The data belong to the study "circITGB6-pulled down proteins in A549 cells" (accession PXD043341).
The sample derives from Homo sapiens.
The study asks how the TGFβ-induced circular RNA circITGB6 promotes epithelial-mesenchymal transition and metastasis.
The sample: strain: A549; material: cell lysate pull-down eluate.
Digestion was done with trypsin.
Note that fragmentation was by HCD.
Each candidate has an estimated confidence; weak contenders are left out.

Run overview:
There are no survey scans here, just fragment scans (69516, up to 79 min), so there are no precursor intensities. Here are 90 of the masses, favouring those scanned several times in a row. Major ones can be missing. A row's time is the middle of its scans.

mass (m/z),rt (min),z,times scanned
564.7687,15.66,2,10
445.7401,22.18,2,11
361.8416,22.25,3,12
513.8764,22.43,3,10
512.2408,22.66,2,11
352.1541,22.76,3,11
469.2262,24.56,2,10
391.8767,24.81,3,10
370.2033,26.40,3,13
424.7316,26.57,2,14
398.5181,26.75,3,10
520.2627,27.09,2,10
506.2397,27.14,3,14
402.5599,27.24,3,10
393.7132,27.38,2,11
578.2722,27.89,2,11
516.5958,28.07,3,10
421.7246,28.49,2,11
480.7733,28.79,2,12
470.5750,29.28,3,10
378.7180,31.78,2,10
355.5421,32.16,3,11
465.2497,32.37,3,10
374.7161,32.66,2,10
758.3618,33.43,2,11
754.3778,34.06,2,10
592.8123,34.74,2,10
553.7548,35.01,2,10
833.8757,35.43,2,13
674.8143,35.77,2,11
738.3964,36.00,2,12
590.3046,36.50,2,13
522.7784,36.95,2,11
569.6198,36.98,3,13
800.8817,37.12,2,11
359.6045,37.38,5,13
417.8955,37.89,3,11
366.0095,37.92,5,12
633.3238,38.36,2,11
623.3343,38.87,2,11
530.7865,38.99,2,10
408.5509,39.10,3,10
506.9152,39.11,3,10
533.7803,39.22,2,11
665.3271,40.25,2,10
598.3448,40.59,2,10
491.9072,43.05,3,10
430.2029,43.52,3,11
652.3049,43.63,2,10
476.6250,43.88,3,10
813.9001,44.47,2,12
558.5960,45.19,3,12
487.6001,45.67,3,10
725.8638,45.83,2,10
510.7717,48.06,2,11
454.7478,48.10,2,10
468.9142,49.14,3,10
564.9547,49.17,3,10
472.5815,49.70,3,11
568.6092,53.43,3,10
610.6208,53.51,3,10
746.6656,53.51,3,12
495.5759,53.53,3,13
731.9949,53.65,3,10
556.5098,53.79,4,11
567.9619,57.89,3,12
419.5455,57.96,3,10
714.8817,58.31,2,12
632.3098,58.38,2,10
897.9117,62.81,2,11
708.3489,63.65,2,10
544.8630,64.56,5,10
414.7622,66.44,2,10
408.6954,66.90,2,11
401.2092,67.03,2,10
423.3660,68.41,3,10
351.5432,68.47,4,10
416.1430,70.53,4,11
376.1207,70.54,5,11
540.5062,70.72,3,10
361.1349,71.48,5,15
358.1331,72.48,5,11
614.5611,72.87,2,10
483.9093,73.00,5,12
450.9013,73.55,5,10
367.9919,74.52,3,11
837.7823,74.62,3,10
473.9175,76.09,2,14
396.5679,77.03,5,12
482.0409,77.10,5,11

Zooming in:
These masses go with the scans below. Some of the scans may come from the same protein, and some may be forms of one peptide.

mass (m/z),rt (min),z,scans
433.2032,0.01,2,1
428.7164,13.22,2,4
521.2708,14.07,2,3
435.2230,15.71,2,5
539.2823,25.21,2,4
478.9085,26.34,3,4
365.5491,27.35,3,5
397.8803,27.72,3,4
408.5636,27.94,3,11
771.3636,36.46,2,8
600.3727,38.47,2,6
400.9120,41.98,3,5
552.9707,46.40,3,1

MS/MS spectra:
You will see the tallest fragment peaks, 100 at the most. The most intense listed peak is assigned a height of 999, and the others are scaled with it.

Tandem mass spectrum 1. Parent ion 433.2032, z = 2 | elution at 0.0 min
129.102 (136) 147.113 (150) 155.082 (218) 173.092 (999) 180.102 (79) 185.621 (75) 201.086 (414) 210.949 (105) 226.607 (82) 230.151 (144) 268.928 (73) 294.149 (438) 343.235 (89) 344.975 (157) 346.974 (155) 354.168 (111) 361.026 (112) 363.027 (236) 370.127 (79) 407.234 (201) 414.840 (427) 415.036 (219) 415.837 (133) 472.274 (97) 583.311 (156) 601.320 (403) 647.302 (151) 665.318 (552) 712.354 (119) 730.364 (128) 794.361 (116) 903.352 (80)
Ion assignments: y1 +K at 147.113 | y2 +M[Oxidation] at 294.149 | y3 +I at 407.234 | y5 +EE at 665.318 | y6 +E at 794.361 | b2 +AE at 201.086 | y1-18 at 129.102 | y2-64 at 230.151 | y3-64 at 343.235 | y4-64 at 472.274 | y5-64 at 601.320 | y5-18 at 647.302 | y6-64 at 730.364 | a2 at 173.092
Candidate: AEEEIM[Oxidation]K, probability 99%

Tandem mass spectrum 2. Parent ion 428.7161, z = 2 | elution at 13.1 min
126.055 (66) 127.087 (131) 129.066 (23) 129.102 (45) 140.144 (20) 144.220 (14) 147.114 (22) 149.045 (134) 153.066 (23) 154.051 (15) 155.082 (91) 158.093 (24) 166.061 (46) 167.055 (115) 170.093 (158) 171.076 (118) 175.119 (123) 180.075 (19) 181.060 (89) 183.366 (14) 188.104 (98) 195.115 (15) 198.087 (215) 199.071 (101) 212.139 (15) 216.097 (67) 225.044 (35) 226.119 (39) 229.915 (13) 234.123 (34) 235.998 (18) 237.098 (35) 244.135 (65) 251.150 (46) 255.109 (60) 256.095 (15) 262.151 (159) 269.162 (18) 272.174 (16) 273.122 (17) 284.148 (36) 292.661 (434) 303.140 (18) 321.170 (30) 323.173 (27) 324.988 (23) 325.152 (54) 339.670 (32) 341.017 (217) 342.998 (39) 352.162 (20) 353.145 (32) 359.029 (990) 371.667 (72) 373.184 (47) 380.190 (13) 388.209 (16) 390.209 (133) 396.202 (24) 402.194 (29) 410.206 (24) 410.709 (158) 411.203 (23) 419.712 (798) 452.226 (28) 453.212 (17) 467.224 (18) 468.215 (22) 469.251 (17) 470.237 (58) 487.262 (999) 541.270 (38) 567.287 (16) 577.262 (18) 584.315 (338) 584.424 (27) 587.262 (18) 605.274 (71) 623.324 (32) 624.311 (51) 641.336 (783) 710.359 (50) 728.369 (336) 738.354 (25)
Ion assignments: y1 +R at 175.119 | y2 +S at 262.151 | y3 +Q at 390.209 | y4 +P at 487.262 | y4(2+) at 244.135 | y5 +P at 584.315 | y5(2+) at 292.661 | y6 +G at 641.336 | y6(2+) at 321.170 | y7 +S at 728.369 | b2 +QS at 216.097 | b3 +G at 273.122 | b5 +PP at 467.224 | y1-17 at 158.093 | y3-17 at 373.184 | y4-18 at 469.251 | y4-17 at 470.237 | y5-17 at 567.287 | y5-17(2+) at 284.148 | y6-18 at 623.324 | y6-17 at 624.311 | y7-18 at 710.359 | b2-18 at 198.087 | b2-17 at 199.071 | b3-18 at 255.109 | b3-17 at 256.095 | b4-18 at 352.162 | b4-17 at 353.145 | a2 at 188.104 | prec-18(2+) at 419.712 | internal GP-28 at 127.087 | internal GP at 155.082 | internal PQ at 226.119 | internal PPQ at 323.173 | internal GPPQ at 380.190 | internal PPQS at 410.206
Candidate: QSGPPQSR, probability 99%

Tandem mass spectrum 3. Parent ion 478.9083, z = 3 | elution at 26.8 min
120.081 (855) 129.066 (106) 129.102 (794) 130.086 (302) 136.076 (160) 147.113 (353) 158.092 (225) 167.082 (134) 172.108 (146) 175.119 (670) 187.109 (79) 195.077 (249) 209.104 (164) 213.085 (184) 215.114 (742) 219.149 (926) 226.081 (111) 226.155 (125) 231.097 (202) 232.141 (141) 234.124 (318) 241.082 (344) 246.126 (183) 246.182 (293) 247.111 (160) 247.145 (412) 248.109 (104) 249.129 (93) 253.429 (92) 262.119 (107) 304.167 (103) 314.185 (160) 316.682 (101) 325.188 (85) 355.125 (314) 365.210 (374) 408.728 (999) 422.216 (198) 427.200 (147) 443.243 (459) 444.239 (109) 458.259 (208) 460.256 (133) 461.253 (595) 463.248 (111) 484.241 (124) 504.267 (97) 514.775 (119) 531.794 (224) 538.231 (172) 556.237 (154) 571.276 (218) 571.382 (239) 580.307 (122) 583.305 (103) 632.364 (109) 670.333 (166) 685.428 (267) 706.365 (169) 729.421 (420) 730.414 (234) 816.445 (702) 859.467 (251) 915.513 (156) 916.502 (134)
Ion assignments: y1 +K at 147.113 | y2 +V at 246.182 | y4 +EE at 504.267 | y5 +K at 632.364 | y5(2+) at 316.682 | y6 +P at 729.421 | y6(2+) at 365.210 | y7 +S at 816.445 | y7(2+) at 408.728 | y8 +V at 915.513 | y8(2+) at 458.259 | y9(2+) +F at 531.794 | y1-18 at 129.102 | y1-17 at 130.086 | y10-17(2+) at 580.307 | b2-18 at 241.082 | b3-18 at 355.125 | a2 at 231.097 | internal PKEE at 484.241 | internal PKEEV at 583.305 | imm F at 120.081
Candidate: EENFVSPKEEVK, probability 99%

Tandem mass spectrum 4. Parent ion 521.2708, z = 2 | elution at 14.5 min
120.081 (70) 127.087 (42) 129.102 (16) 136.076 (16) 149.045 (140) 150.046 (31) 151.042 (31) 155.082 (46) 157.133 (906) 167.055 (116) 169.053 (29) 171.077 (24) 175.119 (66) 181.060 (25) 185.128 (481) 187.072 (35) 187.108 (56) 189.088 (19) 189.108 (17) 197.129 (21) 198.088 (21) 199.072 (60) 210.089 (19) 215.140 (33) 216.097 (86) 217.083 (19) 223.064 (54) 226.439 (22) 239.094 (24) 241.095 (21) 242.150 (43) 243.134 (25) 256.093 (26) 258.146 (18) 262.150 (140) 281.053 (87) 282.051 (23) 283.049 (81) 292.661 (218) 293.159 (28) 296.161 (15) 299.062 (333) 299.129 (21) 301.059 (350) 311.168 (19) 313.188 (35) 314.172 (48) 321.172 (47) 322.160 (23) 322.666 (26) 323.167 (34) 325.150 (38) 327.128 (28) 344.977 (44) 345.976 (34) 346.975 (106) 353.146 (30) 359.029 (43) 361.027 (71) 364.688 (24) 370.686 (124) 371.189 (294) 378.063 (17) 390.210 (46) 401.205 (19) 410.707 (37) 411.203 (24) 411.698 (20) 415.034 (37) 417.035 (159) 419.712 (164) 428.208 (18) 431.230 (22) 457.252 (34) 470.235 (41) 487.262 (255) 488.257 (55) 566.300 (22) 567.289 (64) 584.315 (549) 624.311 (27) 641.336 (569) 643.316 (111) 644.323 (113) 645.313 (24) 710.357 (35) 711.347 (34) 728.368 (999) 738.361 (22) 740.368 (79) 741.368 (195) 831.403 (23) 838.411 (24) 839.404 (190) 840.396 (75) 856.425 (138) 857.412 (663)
Against scan 2, this peptide measures about 185.11 Da heavier. Recurring here: that scan's y2, y3, y4, y5, y5(2+), y6, y6(2+) and y7. Moved by the same mass: that scan's b2 to 401.205 (b4 here).
Ion assignments: y1 +R at 175.119 | y2 +S at 262.150 | y3 +Q at 390.210 | y4 +P at 487.262 | y5 +P at 584.315 | y5(2+) at 292.661 | y6 +G at 641.336 | y6(2+) at 321.172 | y7 +S at 728.368 | y7(2+) at 364.688 | y8 +Q[Deamidated] at 857.412 | b2 +AL at 185.128 | b3 +Q[Deamidated] at 314.172 | b4 +S at 401.205 | y4-17 at 470.235 | y5-18 at 566.300 | y5-17 at 567.289 | y6-17 at 624.311 | y7-18 at 710.357 | y7-17 at 711.347 | y8-18 at 839.404 | b3-18 at 296.161 | a2 at 157.133 | internal GP-28 at 127.087 | internal GP at 155.082 | internal Q[Deamidated]S-28 at 189.088 | internal QS-18 at 198.088 | internal Q[Deamidated]S-18 at 199.072 | internal LQ[Deamidated]-28 at 215.140 | internal QS at 216.097 | internal Q[Deamidated]S at 217.083 | internal LQ[Deamidated] at 243.134
Candidate: ALQ[Deamidated]SGPPQSR, probability 99%

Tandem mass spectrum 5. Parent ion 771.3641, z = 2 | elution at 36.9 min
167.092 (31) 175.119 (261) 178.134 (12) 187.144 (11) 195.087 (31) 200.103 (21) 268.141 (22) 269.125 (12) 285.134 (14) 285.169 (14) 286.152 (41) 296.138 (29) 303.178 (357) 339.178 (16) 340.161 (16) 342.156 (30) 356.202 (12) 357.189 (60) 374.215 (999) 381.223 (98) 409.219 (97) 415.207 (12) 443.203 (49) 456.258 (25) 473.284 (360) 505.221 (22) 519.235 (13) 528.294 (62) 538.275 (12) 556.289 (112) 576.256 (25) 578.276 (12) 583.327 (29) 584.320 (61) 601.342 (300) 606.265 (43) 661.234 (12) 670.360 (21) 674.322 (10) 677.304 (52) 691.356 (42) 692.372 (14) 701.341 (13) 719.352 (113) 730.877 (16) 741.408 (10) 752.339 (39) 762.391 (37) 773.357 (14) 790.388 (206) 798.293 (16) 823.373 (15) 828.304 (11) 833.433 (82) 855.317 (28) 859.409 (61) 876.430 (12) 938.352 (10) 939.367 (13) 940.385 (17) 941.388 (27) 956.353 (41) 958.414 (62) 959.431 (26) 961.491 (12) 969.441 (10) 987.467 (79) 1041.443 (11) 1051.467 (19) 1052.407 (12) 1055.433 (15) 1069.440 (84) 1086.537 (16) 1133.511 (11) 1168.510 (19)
Ion assignments: y1 +R at 175.119 | y2 +Q at 303.178 | y3 +A at 374.215 | y4 +V at 473.284 | y5 +Q at 601.342 | y6 +C[Trioxidation] at 752.339 | y7 +A at 823.373 | y9 +FY at 1133.511 | b4 at 409.219 | b5 +F at 556.289 | b6 +Y at 719.352 | b7 +A at 790.388 | b8 +C[Trioxidation] at 941.388 | b9 +Q at 1069.440 | b10 +V at 1168.510 | y2-18 at 285.169 | y2-17 at 286.152 | y3-18 at 356.202 | y3-17 at 357.189 | y4-17 at 456.258 | y5-17 at 584.320 | b5-18 at 538.275 | b6-18 at 701.341 | b9-17 at 1052.407 | a2 at 187.144 | a4 at 381.223 | a5 at 528.294 | a6 at 691.356 | a7 at 762.391 | a9 at 1041.443 | internal GH-28 at 167.092 | internal GH at 195.087 | internal AQ at 200.103 | internal HF at 285.134 | internal TGH at 296.138 | internal GHF at 342.156 | internal TGHF at 443.203 | internal GHFY at 505.221 | internal HFYA at 519.235
Candidate: ITGHFYAC[Trioxidation]QVAQR, probability 90%

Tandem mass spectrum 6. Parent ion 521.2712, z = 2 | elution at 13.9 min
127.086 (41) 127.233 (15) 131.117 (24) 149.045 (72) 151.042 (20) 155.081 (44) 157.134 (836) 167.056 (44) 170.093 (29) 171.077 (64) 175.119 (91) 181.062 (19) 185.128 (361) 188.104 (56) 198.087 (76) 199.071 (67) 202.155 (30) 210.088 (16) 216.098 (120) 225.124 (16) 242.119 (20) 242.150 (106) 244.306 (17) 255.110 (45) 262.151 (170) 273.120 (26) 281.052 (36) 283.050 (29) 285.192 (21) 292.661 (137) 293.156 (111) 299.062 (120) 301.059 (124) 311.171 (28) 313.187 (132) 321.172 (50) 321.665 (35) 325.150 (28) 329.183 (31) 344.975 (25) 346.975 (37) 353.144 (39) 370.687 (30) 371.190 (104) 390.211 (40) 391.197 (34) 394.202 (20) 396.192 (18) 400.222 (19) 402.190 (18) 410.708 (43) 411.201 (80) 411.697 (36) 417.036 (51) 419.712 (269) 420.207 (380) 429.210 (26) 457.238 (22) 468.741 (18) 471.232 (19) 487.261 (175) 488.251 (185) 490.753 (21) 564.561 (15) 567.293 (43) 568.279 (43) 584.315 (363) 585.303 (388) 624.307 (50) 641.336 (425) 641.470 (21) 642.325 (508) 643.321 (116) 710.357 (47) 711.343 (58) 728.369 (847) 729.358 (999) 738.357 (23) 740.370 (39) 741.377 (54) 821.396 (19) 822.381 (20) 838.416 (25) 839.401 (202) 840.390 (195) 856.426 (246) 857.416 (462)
Same precursor as scan 4. A modification may sit on another residue here, which would move the fragments between the two sites. Shared peaks include scan 4's b2, y1, y2 and y8.
Ion assignments: y1 +R at 175.119 | y2 +S at 262.151 | y3 +Q[Deamidated] at 391.197 | y4 +P at 488.251 | y5 +P at 585.303 | y5(2+) at 293.156 | y6 +G at 642.325 | y6(2+) at 321.665 | y7 +S at 729.358 | y8 +Q at 857.416 | y8(2+) at 429.210 | b2 +AL at 185.128 | b3 +Q at 313.187 | b4 +S at 400.222 | b5 +G at 457.238 | y5-18 at 567.293 | y5-17 at 568.279 | y6-18 at 624.307 | y7-18 at 711.343 | y8-18 at 839.401 | y8-17 at 840.390 | y8-18(2+) at 420.207 | a2 at 157.134 | a3 at 285.192 | internal GP-28 at 127.086 | internal GP at 155.081 | internal QS-28 at 188.104 | internal QS-18 at 198.087 | internal QS at 216.098 | internal LQ at 242.150 | internal QSG-18 at 255.110 | internal QSG at 273.120 | internal LQS-18 at 311.171 | internal LQS at 329.183
Candidate: ALQSGPPQ[Deamidated]SR, probability 95%

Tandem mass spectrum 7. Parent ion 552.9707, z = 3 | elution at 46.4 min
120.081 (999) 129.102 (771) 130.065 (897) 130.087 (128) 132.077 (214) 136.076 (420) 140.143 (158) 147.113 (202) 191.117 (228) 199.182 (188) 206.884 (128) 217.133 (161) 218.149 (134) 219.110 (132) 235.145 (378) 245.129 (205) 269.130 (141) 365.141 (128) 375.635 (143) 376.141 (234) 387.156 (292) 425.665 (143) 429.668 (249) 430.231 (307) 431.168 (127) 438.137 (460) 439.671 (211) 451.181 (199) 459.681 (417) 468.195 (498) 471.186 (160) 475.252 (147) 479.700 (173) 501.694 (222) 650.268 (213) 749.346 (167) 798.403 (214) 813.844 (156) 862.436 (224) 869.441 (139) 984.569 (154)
Ion assignments: y1 +K at 147.113 | y2 +A at 218.149 | y4 +PD at 430.231 | y8 at 798.403 | y9 +A at 869.441 | b2 +FA at 219.110 | y1-18 at 129.102 | y1-17 at 130.087 | a2 at 191.117 | imm F at 120.081
Candidate: FAGASIKIAPAEAPDAK, probability 90%

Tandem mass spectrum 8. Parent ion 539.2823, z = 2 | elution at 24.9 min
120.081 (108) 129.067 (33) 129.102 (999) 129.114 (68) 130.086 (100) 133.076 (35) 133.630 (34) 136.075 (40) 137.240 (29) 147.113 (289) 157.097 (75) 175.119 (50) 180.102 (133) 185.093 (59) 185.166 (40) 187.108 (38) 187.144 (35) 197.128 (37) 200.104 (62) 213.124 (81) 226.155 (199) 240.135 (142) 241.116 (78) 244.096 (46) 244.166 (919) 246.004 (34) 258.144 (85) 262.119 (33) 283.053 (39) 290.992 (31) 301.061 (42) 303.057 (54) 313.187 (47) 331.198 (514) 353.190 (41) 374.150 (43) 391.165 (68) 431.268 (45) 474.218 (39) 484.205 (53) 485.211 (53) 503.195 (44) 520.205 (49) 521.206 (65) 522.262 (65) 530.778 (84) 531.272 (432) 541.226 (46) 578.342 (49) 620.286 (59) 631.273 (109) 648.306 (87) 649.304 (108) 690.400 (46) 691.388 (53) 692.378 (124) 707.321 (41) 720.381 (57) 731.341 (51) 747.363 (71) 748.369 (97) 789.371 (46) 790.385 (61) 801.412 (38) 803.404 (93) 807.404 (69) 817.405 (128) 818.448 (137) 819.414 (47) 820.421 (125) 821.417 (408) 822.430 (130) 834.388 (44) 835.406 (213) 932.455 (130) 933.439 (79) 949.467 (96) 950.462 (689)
Ion assignments: y1 +K at 147.113 | y2 +P at 244.166 | y3 +S at 331.198 | y6 +NFV at 691.388 | y7 +E at 820.421 | y8 +E at 949.467 | b2 +KE at 258.144 | b5 +ENF at 648.306 | b6 +V at 747.363 | b7 +S at 834.388 | y1-18 at 129.102 | y1-17 at 130.086 | y2-18 at 226.155 | y3-18 at 313.187 | y7-17 at 803.404 | b2-18 at 240.135 | b2-17 at 241.116 | b4-17 at 484.205 | b5-17 at 631.273 | prec-17(2+) at 530.778 | internal EENF at 520.205 | imm F at 120.081
Candidate: KEENFVSPK, probability 99%

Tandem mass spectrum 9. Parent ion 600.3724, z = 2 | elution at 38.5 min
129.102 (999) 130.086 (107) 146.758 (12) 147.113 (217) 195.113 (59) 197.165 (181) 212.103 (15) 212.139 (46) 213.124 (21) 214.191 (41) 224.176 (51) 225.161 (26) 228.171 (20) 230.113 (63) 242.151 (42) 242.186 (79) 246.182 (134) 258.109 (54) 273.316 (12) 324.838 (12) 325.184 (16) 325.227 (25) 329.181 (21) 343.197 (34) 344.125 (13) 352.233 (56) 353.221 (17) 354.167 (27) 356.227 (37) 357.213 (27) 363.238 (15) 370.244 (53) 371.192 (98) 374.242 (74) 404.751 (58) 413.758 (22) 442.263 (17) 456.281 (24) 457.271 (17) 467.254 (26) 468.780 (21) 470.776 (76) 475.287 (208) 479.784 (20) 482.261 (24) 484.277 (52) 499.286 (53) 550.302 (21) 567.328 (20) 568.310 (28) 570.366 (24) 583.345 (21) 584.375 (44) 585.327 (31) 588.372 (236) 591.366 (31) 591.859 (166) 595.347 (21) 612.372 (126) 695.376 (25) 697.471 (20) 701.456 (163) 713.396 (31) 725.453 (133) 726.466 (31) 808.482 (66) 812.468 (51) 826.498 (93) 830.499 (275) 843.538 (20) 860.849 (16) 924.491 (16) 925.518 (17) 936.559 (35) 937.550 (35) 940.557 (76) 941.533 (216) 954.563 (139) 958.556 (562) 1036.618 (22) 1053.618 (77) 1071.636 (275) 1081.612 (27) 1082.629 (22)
Ion assignments: y1 +K at 147.113 | y2 +V at 246.182 | y3 +Q at 374.242 | y4 +T at 475.287 | y5 +L at 588.372 | y6 +I at 701.456 | y7 +E at 830.499 | y8 +Q at 958.556 | y8(2+) at 479.784 | y9 +I at 1071.636 | b2 +KI at 242.186 | b3 +Q at 370.244 | b4 +E at 499.286 | b5 +I at 612.372 | b6 +L at 725.453 | b6(2+) at 363.238 | b7 +T at 826.498 | b7(2+) at 413.758 | b8 +Q at 954.563 | b9 +V at 1053.618 | y1-18 at 129.102 | y1-17 at 130.086 | y2-18 at 228.171 | y3-18 at 356.227 | y3-17 at 357.213 | y4-18 at 457.271 | y5-18 at 570.366 | y8-18 at 940.557 | y8-17 at 941.533 | y8-18(2+) at 470.776 | b2-18 at 224.176 | b2-17 at 225.161 | b3-18 at 352.233 | b3-17 at 353.221 | b4-17 at 482.261 | b5-17 at 595.347 | b7-18 at 808.482 | b7-18(2+) at 404.751 | b8-18 at 936.559 | b8-17 at 937.550 | b8-18(2+) at 468.780 | b9-17 at 1036.618 | a2 at 214.191 | a5 at 584.375 | prec-18(2+) at 591.366 | prec-17(2+) at 591.859 | internal TQ-18 at 212.103 | internal TQ at 230.113 | internal IQ at 242.151 | internal QE at 258.109 | internal TQV at 329.181 | internal LTQ at 343.197 | internal IQE at 371.192 | internal LTQV at 442.263 | internal ILTQ at 456.281 | internal IQEI at 484.277
Candidate: KIQEILTQVK, probability 99%

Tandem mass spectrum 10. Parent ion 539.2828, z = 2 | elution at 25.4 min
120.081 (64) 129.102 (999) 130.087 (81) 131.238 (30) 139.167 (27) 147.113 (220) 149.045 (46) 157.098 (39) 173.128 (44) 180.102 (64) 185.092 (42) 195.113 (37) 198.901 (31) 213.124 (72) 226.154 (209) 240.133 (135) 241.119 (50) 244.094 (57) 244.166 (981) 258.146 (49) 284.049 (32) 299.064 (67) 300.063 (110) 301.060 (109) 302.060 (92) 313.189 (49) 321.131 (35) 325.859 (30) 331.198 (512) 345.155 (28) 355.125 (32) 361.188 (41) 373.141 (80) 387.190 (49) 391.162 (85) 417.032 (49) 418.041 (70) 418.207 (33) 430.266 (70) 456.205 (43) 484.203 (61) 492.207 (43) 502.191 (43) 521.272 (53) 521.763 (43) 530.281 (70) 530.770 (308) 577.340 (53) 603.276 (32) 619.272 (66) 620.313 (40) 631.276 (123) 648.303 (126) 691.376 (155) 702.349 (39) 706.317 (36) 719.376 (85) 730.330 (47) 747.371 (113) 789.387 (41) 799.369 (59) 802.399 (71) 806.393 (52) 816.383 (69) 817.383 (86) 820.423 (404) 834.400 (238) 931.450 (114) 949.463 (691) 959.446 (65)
The same precursor as scan 8 and at about the same time. The peaks in common include that scan's b6, b7, y1, y2, y3, y6, y7 and y8.
Ion assignments: y1 +K at 147.113 | y2 +P at 244.166 | y3 +S at 331.198 | y4 +V at 430.266 | y5 +F at 577.340 | y6 +N at 691.376 | y7 +E at 820.423 | y8 +E at 949.463 | b2 +KE at 258.146 | b3 +E at 387.190 | b5 +NF at 648.303 | b6 +V at 747.371 | b7 +S at 834.400 | b8 +P at 931.450 | y1-18 at 129.102 | y1-17 at 130.087 | y2-18 at 226.154 | y3-18 at 313.189 | y7-18 at 802.399 | b2-18 at 240.133 | b2-17 at 241.119 | b4-17 at 484.203 | b5-17 at 631.276 | b6-17 at 730.330 | b7-18 at 816.383 | b7-17 at 817.383 | a6 at 719.376 | prec-18(2+) at 530.281 | prec-17(2+) at 530.770 | internal SP-28 at 157.098 | internal SP at 185.092 | internal EN at 244.094 | internal NFV at 361.188 | internal ENF at 391.162 | imm F at 120.081
Candidate: KEENFVSPK, probability 99%

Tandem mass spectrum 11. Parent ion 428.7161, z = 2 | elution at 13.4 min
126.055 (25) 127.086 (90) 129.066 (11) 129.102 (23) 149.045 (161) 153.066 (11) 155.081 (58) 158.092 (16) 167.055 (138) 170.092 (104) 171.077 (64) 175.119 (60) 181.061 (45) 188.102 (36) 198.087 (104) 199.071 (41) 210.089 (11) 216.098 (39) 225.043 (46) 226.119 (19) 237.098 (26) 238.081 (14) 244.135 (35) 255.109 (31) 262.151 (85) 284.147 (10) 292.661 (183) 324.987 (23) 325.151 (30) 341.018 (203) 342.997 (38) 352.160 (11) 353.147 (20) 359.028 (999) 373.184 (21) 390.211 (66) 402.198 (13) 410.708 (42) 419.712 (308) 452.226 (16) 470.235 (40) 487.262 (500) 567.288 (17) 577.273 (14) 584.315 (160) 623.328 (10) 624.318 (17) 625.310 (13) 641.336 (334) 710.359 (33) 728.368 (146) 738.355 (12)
Same precursor as scan 2 and at about the same time. Shared peaks include that scan's y2, y3, y4, y4(2+), y5, y5(2+), y6 and y7.
Ion assignments: y1 +R at 175.119 | y2 +S at 262.151 | y3 +Q at 390.211 | y4 +P at 487.262 | y4(2+) at 244.135 | y5 +P at 584.315 | y5(2+) at 292.661 | y6 +G at 641.336 | y7 +S at 728.368 | b2 +QS at 216.098 | y1-17 at 158.092 | y3-17 at 373.184 | y4-17 at 470.235 | y5-17 at 567.288 | y5-17(2+) at 284.147 | y6-18 at 623.328 | y7-18 at 710.359 | b2-18 at 198.087 | b2-17 at 199.071 | b3-18 at 255.109 | b4-18 at 352.160 | b4-17 at 353.147 | b6-18 at 577.273 | a2 at 188.102 | prec-18(2+) at 419.712 | internal GP-28 at 127.086 | internal GP at 155.081 | internal PQ at 226.119
Candidate: QSGPPQSR, probability 99%

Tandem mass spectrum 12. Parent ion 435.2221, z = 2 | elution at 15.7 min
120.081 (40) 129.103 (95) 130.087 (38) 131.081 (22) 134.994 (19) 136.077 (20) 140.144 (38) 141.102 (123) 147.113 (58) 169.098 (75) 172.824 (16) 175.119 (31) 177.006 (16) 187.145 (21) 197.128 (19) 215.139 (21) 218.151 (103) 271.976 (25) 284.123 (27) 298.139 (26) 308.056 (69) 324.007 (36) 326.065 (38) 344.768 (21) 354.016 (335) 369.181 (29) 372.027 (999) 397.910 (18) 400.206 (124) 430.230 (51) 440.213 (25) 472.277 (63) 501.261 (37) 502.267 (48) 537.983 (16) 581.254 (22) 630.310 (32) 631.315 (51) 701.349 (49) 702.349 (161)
Compared with scan 7, the neutral mass is about 787.46 Da lighter. Shared peaks include that scan's y1, y2 and y4.
Ion assignments: y1 +K at 147.113 | y2 +A at 218.151 | y4 +PD at 430.230 | y5 +A at 501.261 | y6 +E at 630.310 | y7 +A at 701.349 | b2 +AP at 169.098 | b4 +AE at 369.181 | b5 +A at 440.213 | y1-18 at 129.103 | y1-17 at 130.087 | a2 at 141.102 | internal APD at 284.123 | internal PAE at 298.139 | internal PAEAPD at 581.254
Candidate: APAEAPDAK, probability 99%

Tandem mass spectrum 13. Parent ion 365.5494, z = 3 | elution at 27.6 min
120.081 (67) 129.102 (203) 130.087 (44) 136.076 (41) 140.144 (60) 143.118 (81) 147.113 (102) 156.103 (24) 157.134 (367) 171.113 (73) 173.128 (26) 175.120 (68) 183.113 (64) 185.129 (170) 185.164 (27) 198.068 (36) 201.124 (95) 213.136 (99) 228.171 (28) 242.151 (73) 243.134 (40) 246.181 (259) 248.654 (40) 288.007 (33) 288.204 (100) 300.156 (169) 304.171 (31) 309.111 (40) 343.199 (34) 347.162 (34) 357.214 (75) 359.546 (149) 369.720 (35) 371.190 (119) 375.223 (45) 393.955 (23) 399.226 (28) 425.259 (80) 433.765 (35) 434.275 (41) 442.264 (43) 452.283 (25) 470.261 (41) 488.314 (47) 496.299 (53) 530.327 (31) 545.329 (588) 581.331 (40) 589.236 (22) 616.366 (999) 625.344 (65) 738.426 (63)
Ion assignments: y1 +R at 175.120 | y2 +I at 288.204 | y3 +H at 425.259 | y3(2+) at 213.136 | y4 +A at 496.299 | y4(2+) at 248.654 | y5 +E at 625.344 | y6 +L at 738.426 | y6(2+) at 369.720 | y7(2+) +K at 433.765 | b3 +EVK at 357.214 | y5-18(2+) at 304.171 | b4-18 at 452.283 | b5-18 at 581.331 | a2 at 201.124 | prec-18(3+) at 359.546 | internal KLEA at 442.264
Candidate: EVKLEAHIR, probability 99%

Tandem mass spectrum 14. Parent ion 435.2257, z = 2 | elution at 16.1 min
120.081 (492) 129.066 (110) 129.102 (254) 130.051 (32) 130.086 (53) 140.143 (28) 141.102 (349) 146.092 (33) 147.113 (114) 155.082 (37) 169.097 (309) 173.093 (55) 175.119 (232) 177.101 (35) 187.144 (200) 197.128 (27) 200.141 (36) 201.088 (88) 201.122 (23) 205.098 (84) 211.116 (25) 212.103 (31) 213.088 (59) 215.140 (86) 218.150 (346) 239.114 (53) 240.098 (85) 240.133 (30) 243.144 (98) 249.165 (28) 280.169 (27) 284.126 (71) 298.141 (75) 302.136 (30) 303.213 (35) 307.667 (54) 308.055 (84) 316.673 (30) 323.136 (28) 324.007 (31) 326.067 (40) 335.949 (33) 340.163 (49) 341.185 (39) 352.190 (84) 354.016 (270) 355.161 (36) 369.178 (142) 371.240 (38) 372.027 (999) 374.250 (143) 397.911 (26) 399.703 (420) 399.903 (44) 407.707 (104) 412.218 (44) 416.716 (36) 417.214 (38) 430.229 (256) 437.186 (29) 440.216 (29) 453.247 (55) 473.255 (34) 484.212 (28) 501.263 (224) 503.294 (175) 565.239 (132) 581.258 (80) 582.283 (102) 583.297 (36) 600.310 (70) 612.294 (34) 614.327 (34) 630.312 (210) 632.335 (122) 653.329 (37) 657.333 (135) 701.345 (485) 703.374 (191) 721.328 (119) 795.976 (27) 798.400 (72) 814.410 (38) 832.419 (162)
The same precursor as scan 12 and at about the same time. The peaks in common include scan 12's b4, b5, y1, y2, y4, y5, y6 and y7.
Ion assignments: y1 +K at 147.113 | y2 +A at 218.150 | y4 +PD at 430.229 | y5 +A at 501.263 | y6 +E at 630.312 | y7 +A at 701.345 | y8 +P at 798.400 | y8(2+) at 399.703 | b2 +AP at 169.097 | b3 +A at 240.133 | b4 +E at 369.178 | b5 +A at 440.216 | y1-18 at 129.102 | y1-17 at 130.086 | y2-18 at 200.141 | y2-17 at 201.122 | y4-18 at 412.218 | y6-18 at 612.294 | a2 at 141.102 | internal APD at 284.126 | internal PAE at 298.141 | internal APDA at 355.161 | internal PAEAPD at 581.258
Candidate: APAEAPDAK, probability 90%

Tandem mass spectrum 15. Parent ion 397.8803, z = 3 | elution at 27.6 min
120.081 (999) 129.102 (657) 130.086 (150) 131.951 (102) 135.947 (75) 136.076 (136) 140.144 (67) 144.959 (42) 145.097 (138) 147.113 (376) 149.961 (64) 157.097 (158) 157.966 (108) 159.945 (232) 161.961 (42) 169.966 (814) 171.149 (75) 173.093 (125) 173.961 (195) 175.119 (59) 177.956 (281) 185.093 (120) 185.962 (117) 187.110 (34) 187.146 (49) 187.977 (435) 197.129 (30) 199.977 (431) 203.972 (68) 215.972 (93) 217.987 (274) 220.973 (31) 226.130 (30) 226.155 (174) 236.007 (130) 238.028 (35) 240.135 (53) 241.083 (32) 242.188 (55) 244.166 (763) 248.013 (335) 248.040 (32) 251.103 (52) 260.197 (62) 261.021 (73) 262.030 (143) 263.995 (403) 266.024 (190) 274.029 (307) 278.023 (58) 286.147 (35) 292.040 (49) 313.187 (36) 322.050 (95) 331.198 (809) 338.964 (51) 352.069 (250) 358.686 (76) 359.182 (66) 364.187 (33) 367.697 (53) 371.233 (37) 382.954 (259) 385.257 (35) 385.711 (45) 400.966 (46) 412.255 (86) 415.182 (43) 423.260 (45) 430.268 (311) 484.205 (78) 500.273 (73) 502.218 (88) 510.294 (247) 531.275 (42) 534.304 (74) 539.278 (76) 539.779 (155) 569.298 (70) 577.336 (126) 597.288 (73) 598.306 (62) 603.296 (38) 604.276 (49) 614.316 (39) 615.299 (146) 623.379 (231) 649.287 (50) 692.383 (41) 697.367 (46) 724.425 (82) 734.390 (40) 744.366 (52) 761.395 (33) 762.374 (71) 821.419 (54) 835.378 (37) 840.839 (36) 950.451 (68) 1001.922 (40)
Compared with scan 10, this peptide measures about 114.07 Da heavier. The peaks in common include that scan's y1, y2, y3, y4 and y5. Moved by the same mass: that scan's b5 to 762.374 (b6 here).
Ion assignments: y1 +K at 147.113 | y2 +P at 244.166 | y3 +S at 331.198 | y4 +V at 430.268 | y5 +F at 577.336 | y7 +EN[Deamidated] at 821.419 | y8 +E at 950.451 | y9(2+) +K at 539.779 | b2 +IK at 242.188 | b3 +E at 371.233 | b4 +E at 500.273 | b5 +N[Deamidated] at 615.299 | b6 +F at 762.374 | y1-18 at 129.102 | y1-17 at 130.086 | y2-18 at 226.155 | y3-18 at 313.187 | y3-18(2+) at 157.097 | y4-18 at 412.255 | b5-18 at 597.288 | b6-18 at 744.366 | internal KEEN[Deamidated] at 502.218 | imm F at 120.081
Candidate: IKEEN[Deamidated]FVSPK, probability 99%

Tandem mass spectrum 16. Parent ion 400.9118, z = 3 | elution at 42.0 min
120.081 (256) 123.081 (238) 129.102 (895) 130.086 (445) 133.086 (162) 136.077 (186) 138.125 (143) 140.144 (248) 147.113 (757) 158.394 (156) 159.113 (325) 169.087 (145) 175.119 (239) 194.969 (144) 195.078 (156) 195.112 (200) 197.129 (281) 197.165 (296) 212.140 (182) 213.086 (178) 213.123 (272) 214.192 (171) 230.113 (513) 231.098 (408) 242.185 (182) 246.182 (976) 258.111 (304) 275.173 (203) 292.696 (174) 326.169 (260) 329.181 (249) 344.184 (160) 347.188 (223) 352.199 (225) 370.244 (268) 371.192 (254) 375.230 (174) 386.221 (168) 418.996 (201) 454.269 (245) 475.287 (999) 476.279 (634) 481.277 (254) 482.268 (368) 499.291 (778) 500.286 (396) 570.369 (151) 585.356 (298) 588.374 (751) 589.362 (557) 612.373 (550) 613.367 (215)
Compared with scan 9, this peptide measures about 0.98 Da heavier. Recurring here: that scan's b2, b3, b4, b5, y1 and y2. Shifted by that mass: that scan's y3 to 375.230, y4 to 476.279, y5 to 589.362.
Ion assignments: y1 +K at 147.113 | y2 +V at 246.182 | y3 +Q[Deamidated] at 375.230 | y4 +T at 476.279 | y5 +L at 589.362 | b2 +KI at 242.185 | b3 +Q at 370.244 | b4 +E at 499.291 | b5 +I at 612.373 | y1-18 at 129.102 | y1-17 at 130.086 | b4-18 at 481.277 | b4-17 at 482.268 | a2 at 214.192 | internal LTQ[Deamidated]-18 at 326.169 | internal LTQ[Deamidated] at 344.184 | internal IQE at 371.192
Candidate: KIQEILTQ[Deamidated]VK, probability 90% or KIQEILTQVK at M+1, probability 5%

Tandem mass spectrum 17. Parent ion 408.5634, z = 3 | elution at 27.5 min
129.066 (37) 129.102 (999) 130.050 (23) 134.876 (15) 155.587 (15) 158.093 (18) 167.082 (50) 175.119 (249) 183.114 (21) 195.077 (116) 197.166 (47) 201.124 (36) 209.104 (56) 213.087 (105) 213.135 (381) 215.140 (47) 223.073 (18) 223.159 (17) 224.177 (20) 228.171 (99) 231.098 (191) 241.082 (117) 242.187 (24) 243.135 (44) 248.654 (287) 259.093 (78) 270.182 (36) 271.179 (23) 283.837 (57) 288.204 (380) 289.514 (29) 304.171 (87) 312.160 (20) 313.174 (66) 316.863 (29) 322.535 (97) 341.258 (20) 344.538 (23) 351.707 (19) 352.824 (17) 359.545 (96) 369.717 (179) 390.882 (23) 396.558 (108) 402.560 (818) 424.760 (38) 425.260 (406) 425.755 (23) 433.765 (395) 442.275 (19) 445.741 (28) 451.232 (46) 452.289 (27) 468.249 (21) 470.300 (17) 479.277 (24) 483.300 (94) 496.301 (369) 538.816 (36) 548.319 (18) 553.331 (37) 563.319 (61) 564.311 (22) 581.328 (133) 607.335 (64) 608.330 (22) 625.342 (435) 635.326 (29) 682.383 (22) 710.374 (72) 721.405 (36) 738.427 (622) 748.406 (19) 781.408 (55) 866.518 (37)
Against scan 13, the neutral mass is about 129.04 Da heavier. Shared peaks include scan 13's y3, y3(2+), y4, y4(2+), y5, y6, y6(2+) and y7(2+).
Ion assignments: y1 +R at 175.119 | y2 +I at 288.204 | y3 +H at 425.260 | y3(2+) at 213.135 | y4 +A at 496.301 | y4(2+) at 248.654 | y5 +E at 625.342 | y5(2+) at 313.174 | y6 +L at 738.427 | y6(2+) at 369.717 | y7 +K at 866.518 | y7(2+) at 433.765 | y7(3+) at 289.514 | y8(2+) +V at 483.300 | y8(3+) at 322.535 | b2 +EE at 259.093 | y1-17 at 158.093 | y2-17 at 271.179 | y4-17 at 479.277 | y5-18 at 607.335 | y5-18(2+) at 304.171 | y6-17 at 721.405 | y7-18(2+) at 424.760 | y9-18(2+) at 538.816 | b2-18 at 241.082 | b4-18 at 468.249 | b5-18 at 581.328 | b6-18 at 710.374 | b7-18 at 781.408 | a2 at 231.098 | prec-18(3+) at 402.560 | internal AH at 209.104 | internal LE-28 at 215.140 | internal VK at 228.171 | internal KL at 242.187 | internal LE at 243.135 | internal VKL at 341.258 | internal LEAH at 451.232 | internal EVKL at 470.300
Candidate: EEVKLEAHIR, probability 99%

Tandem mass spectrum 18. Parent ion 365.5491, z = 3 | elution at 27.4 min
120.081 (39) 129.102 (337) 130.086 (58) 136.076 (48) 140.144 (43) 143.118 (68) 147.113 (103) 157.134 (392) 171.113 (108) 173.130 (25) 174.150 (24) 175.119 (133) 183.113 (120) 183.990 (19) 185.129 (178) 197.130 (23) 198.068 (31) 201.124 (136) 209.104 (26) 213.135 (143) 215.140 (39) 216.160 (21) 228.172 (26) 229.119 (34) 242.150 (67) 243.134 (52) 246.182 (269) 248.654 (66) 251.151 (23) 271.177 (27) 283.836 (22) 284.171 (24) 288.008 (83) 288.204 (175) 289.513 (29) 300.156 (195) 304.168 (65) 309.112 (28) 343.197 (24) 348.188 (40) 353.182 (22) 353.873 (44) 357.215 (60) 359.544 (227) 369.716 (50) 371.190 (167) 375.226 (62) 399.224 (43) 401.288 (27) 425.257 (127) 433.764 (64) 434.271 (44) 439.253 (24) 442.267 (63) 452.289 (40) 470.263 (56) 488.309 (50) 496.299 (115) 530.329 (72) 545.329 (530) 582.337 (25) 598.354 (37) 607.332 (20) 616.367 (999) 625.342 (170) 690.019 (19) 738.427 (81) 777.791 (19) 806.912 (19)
Same precursor as scan 13 and at about the same time. The peaks in common include scan 13's y3, y3(2+), y4, y4(2+), y5, y6, y6(2+) and y7(2+).
Ion assignments: y1 +R at 175.119 | y2 +I at 288.204 | y3 +H at 425.257 | y3(2+) at 213.135 | y4 +A at 496.299 | y4(2+) at 248.654 | y5 +E at 625.342 | y6 +L at 738.427 | y6(2+) at 369.716 | y7(2+) +K at 433.764 | y7(3+) at 289.513 | b2 +EV at 229.119 | b3 +K at 357.215 | y2-17 at 271.177 | y5-18 at 607.332 | y5-18(2+) at 304.168 | b4-18 at 452.289 | a2 at 201.124 | prec-18(3+) at 359.544 | internal KLEA at 442.267
Candidate: EVKLEAHIR, probability 99%

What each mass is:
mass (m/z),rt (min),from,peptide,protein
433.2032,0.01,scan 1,AEEEIM[Oxidation]K,IGF2BP3
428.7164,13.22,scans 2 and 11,QSGPPQSR,IGF2BP3
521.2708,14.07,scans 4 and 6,ALQ[Deamidated]SGPPQSR,IGF2BP3
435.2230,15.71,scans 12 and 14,APAEAPDAK,IGF2BP3
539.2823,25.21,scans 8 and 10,KEENFVSPK,IGF2BP3
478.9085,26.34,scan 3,EENFVSPKEEVK,IGF2BP3
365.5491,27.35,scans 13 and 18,EVKLEAHIR,IGF2BP3 (or a close relative)
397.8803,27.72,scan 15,IKEEN[Deamidated]FVSPK,IGF2BP3
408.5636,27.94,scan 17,EEVKLEAHIR,IGF2BP3 (or a close relative)
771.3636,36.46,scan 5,ITGHFYAC[Trioxidation]QVAQR,IGF2BP3
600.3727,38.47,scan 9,KIQEILTQVK,IGF2BP3
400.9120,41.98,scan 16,KIQEILTQ[Deamidated]VK,IGF2BP3
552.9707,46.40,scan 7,FAGASIKIAPAEAPDAK,IGF2BP3

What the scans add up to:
- Scans 1, 2, 3, 4, 5, 6, 7, 8, 9, 10, 11, 12, 13, 14, 15, 16, 17 and 18: 12 peptides of Insulin-like growth factor 2 mRNA-binding protein 3 (IGF2BP3, O00425). These scans cover residues 339-345, 434-450, 474-493, 539-561 and 568-577 of its 579 residues. 2 of the peptides could also come from a close relative.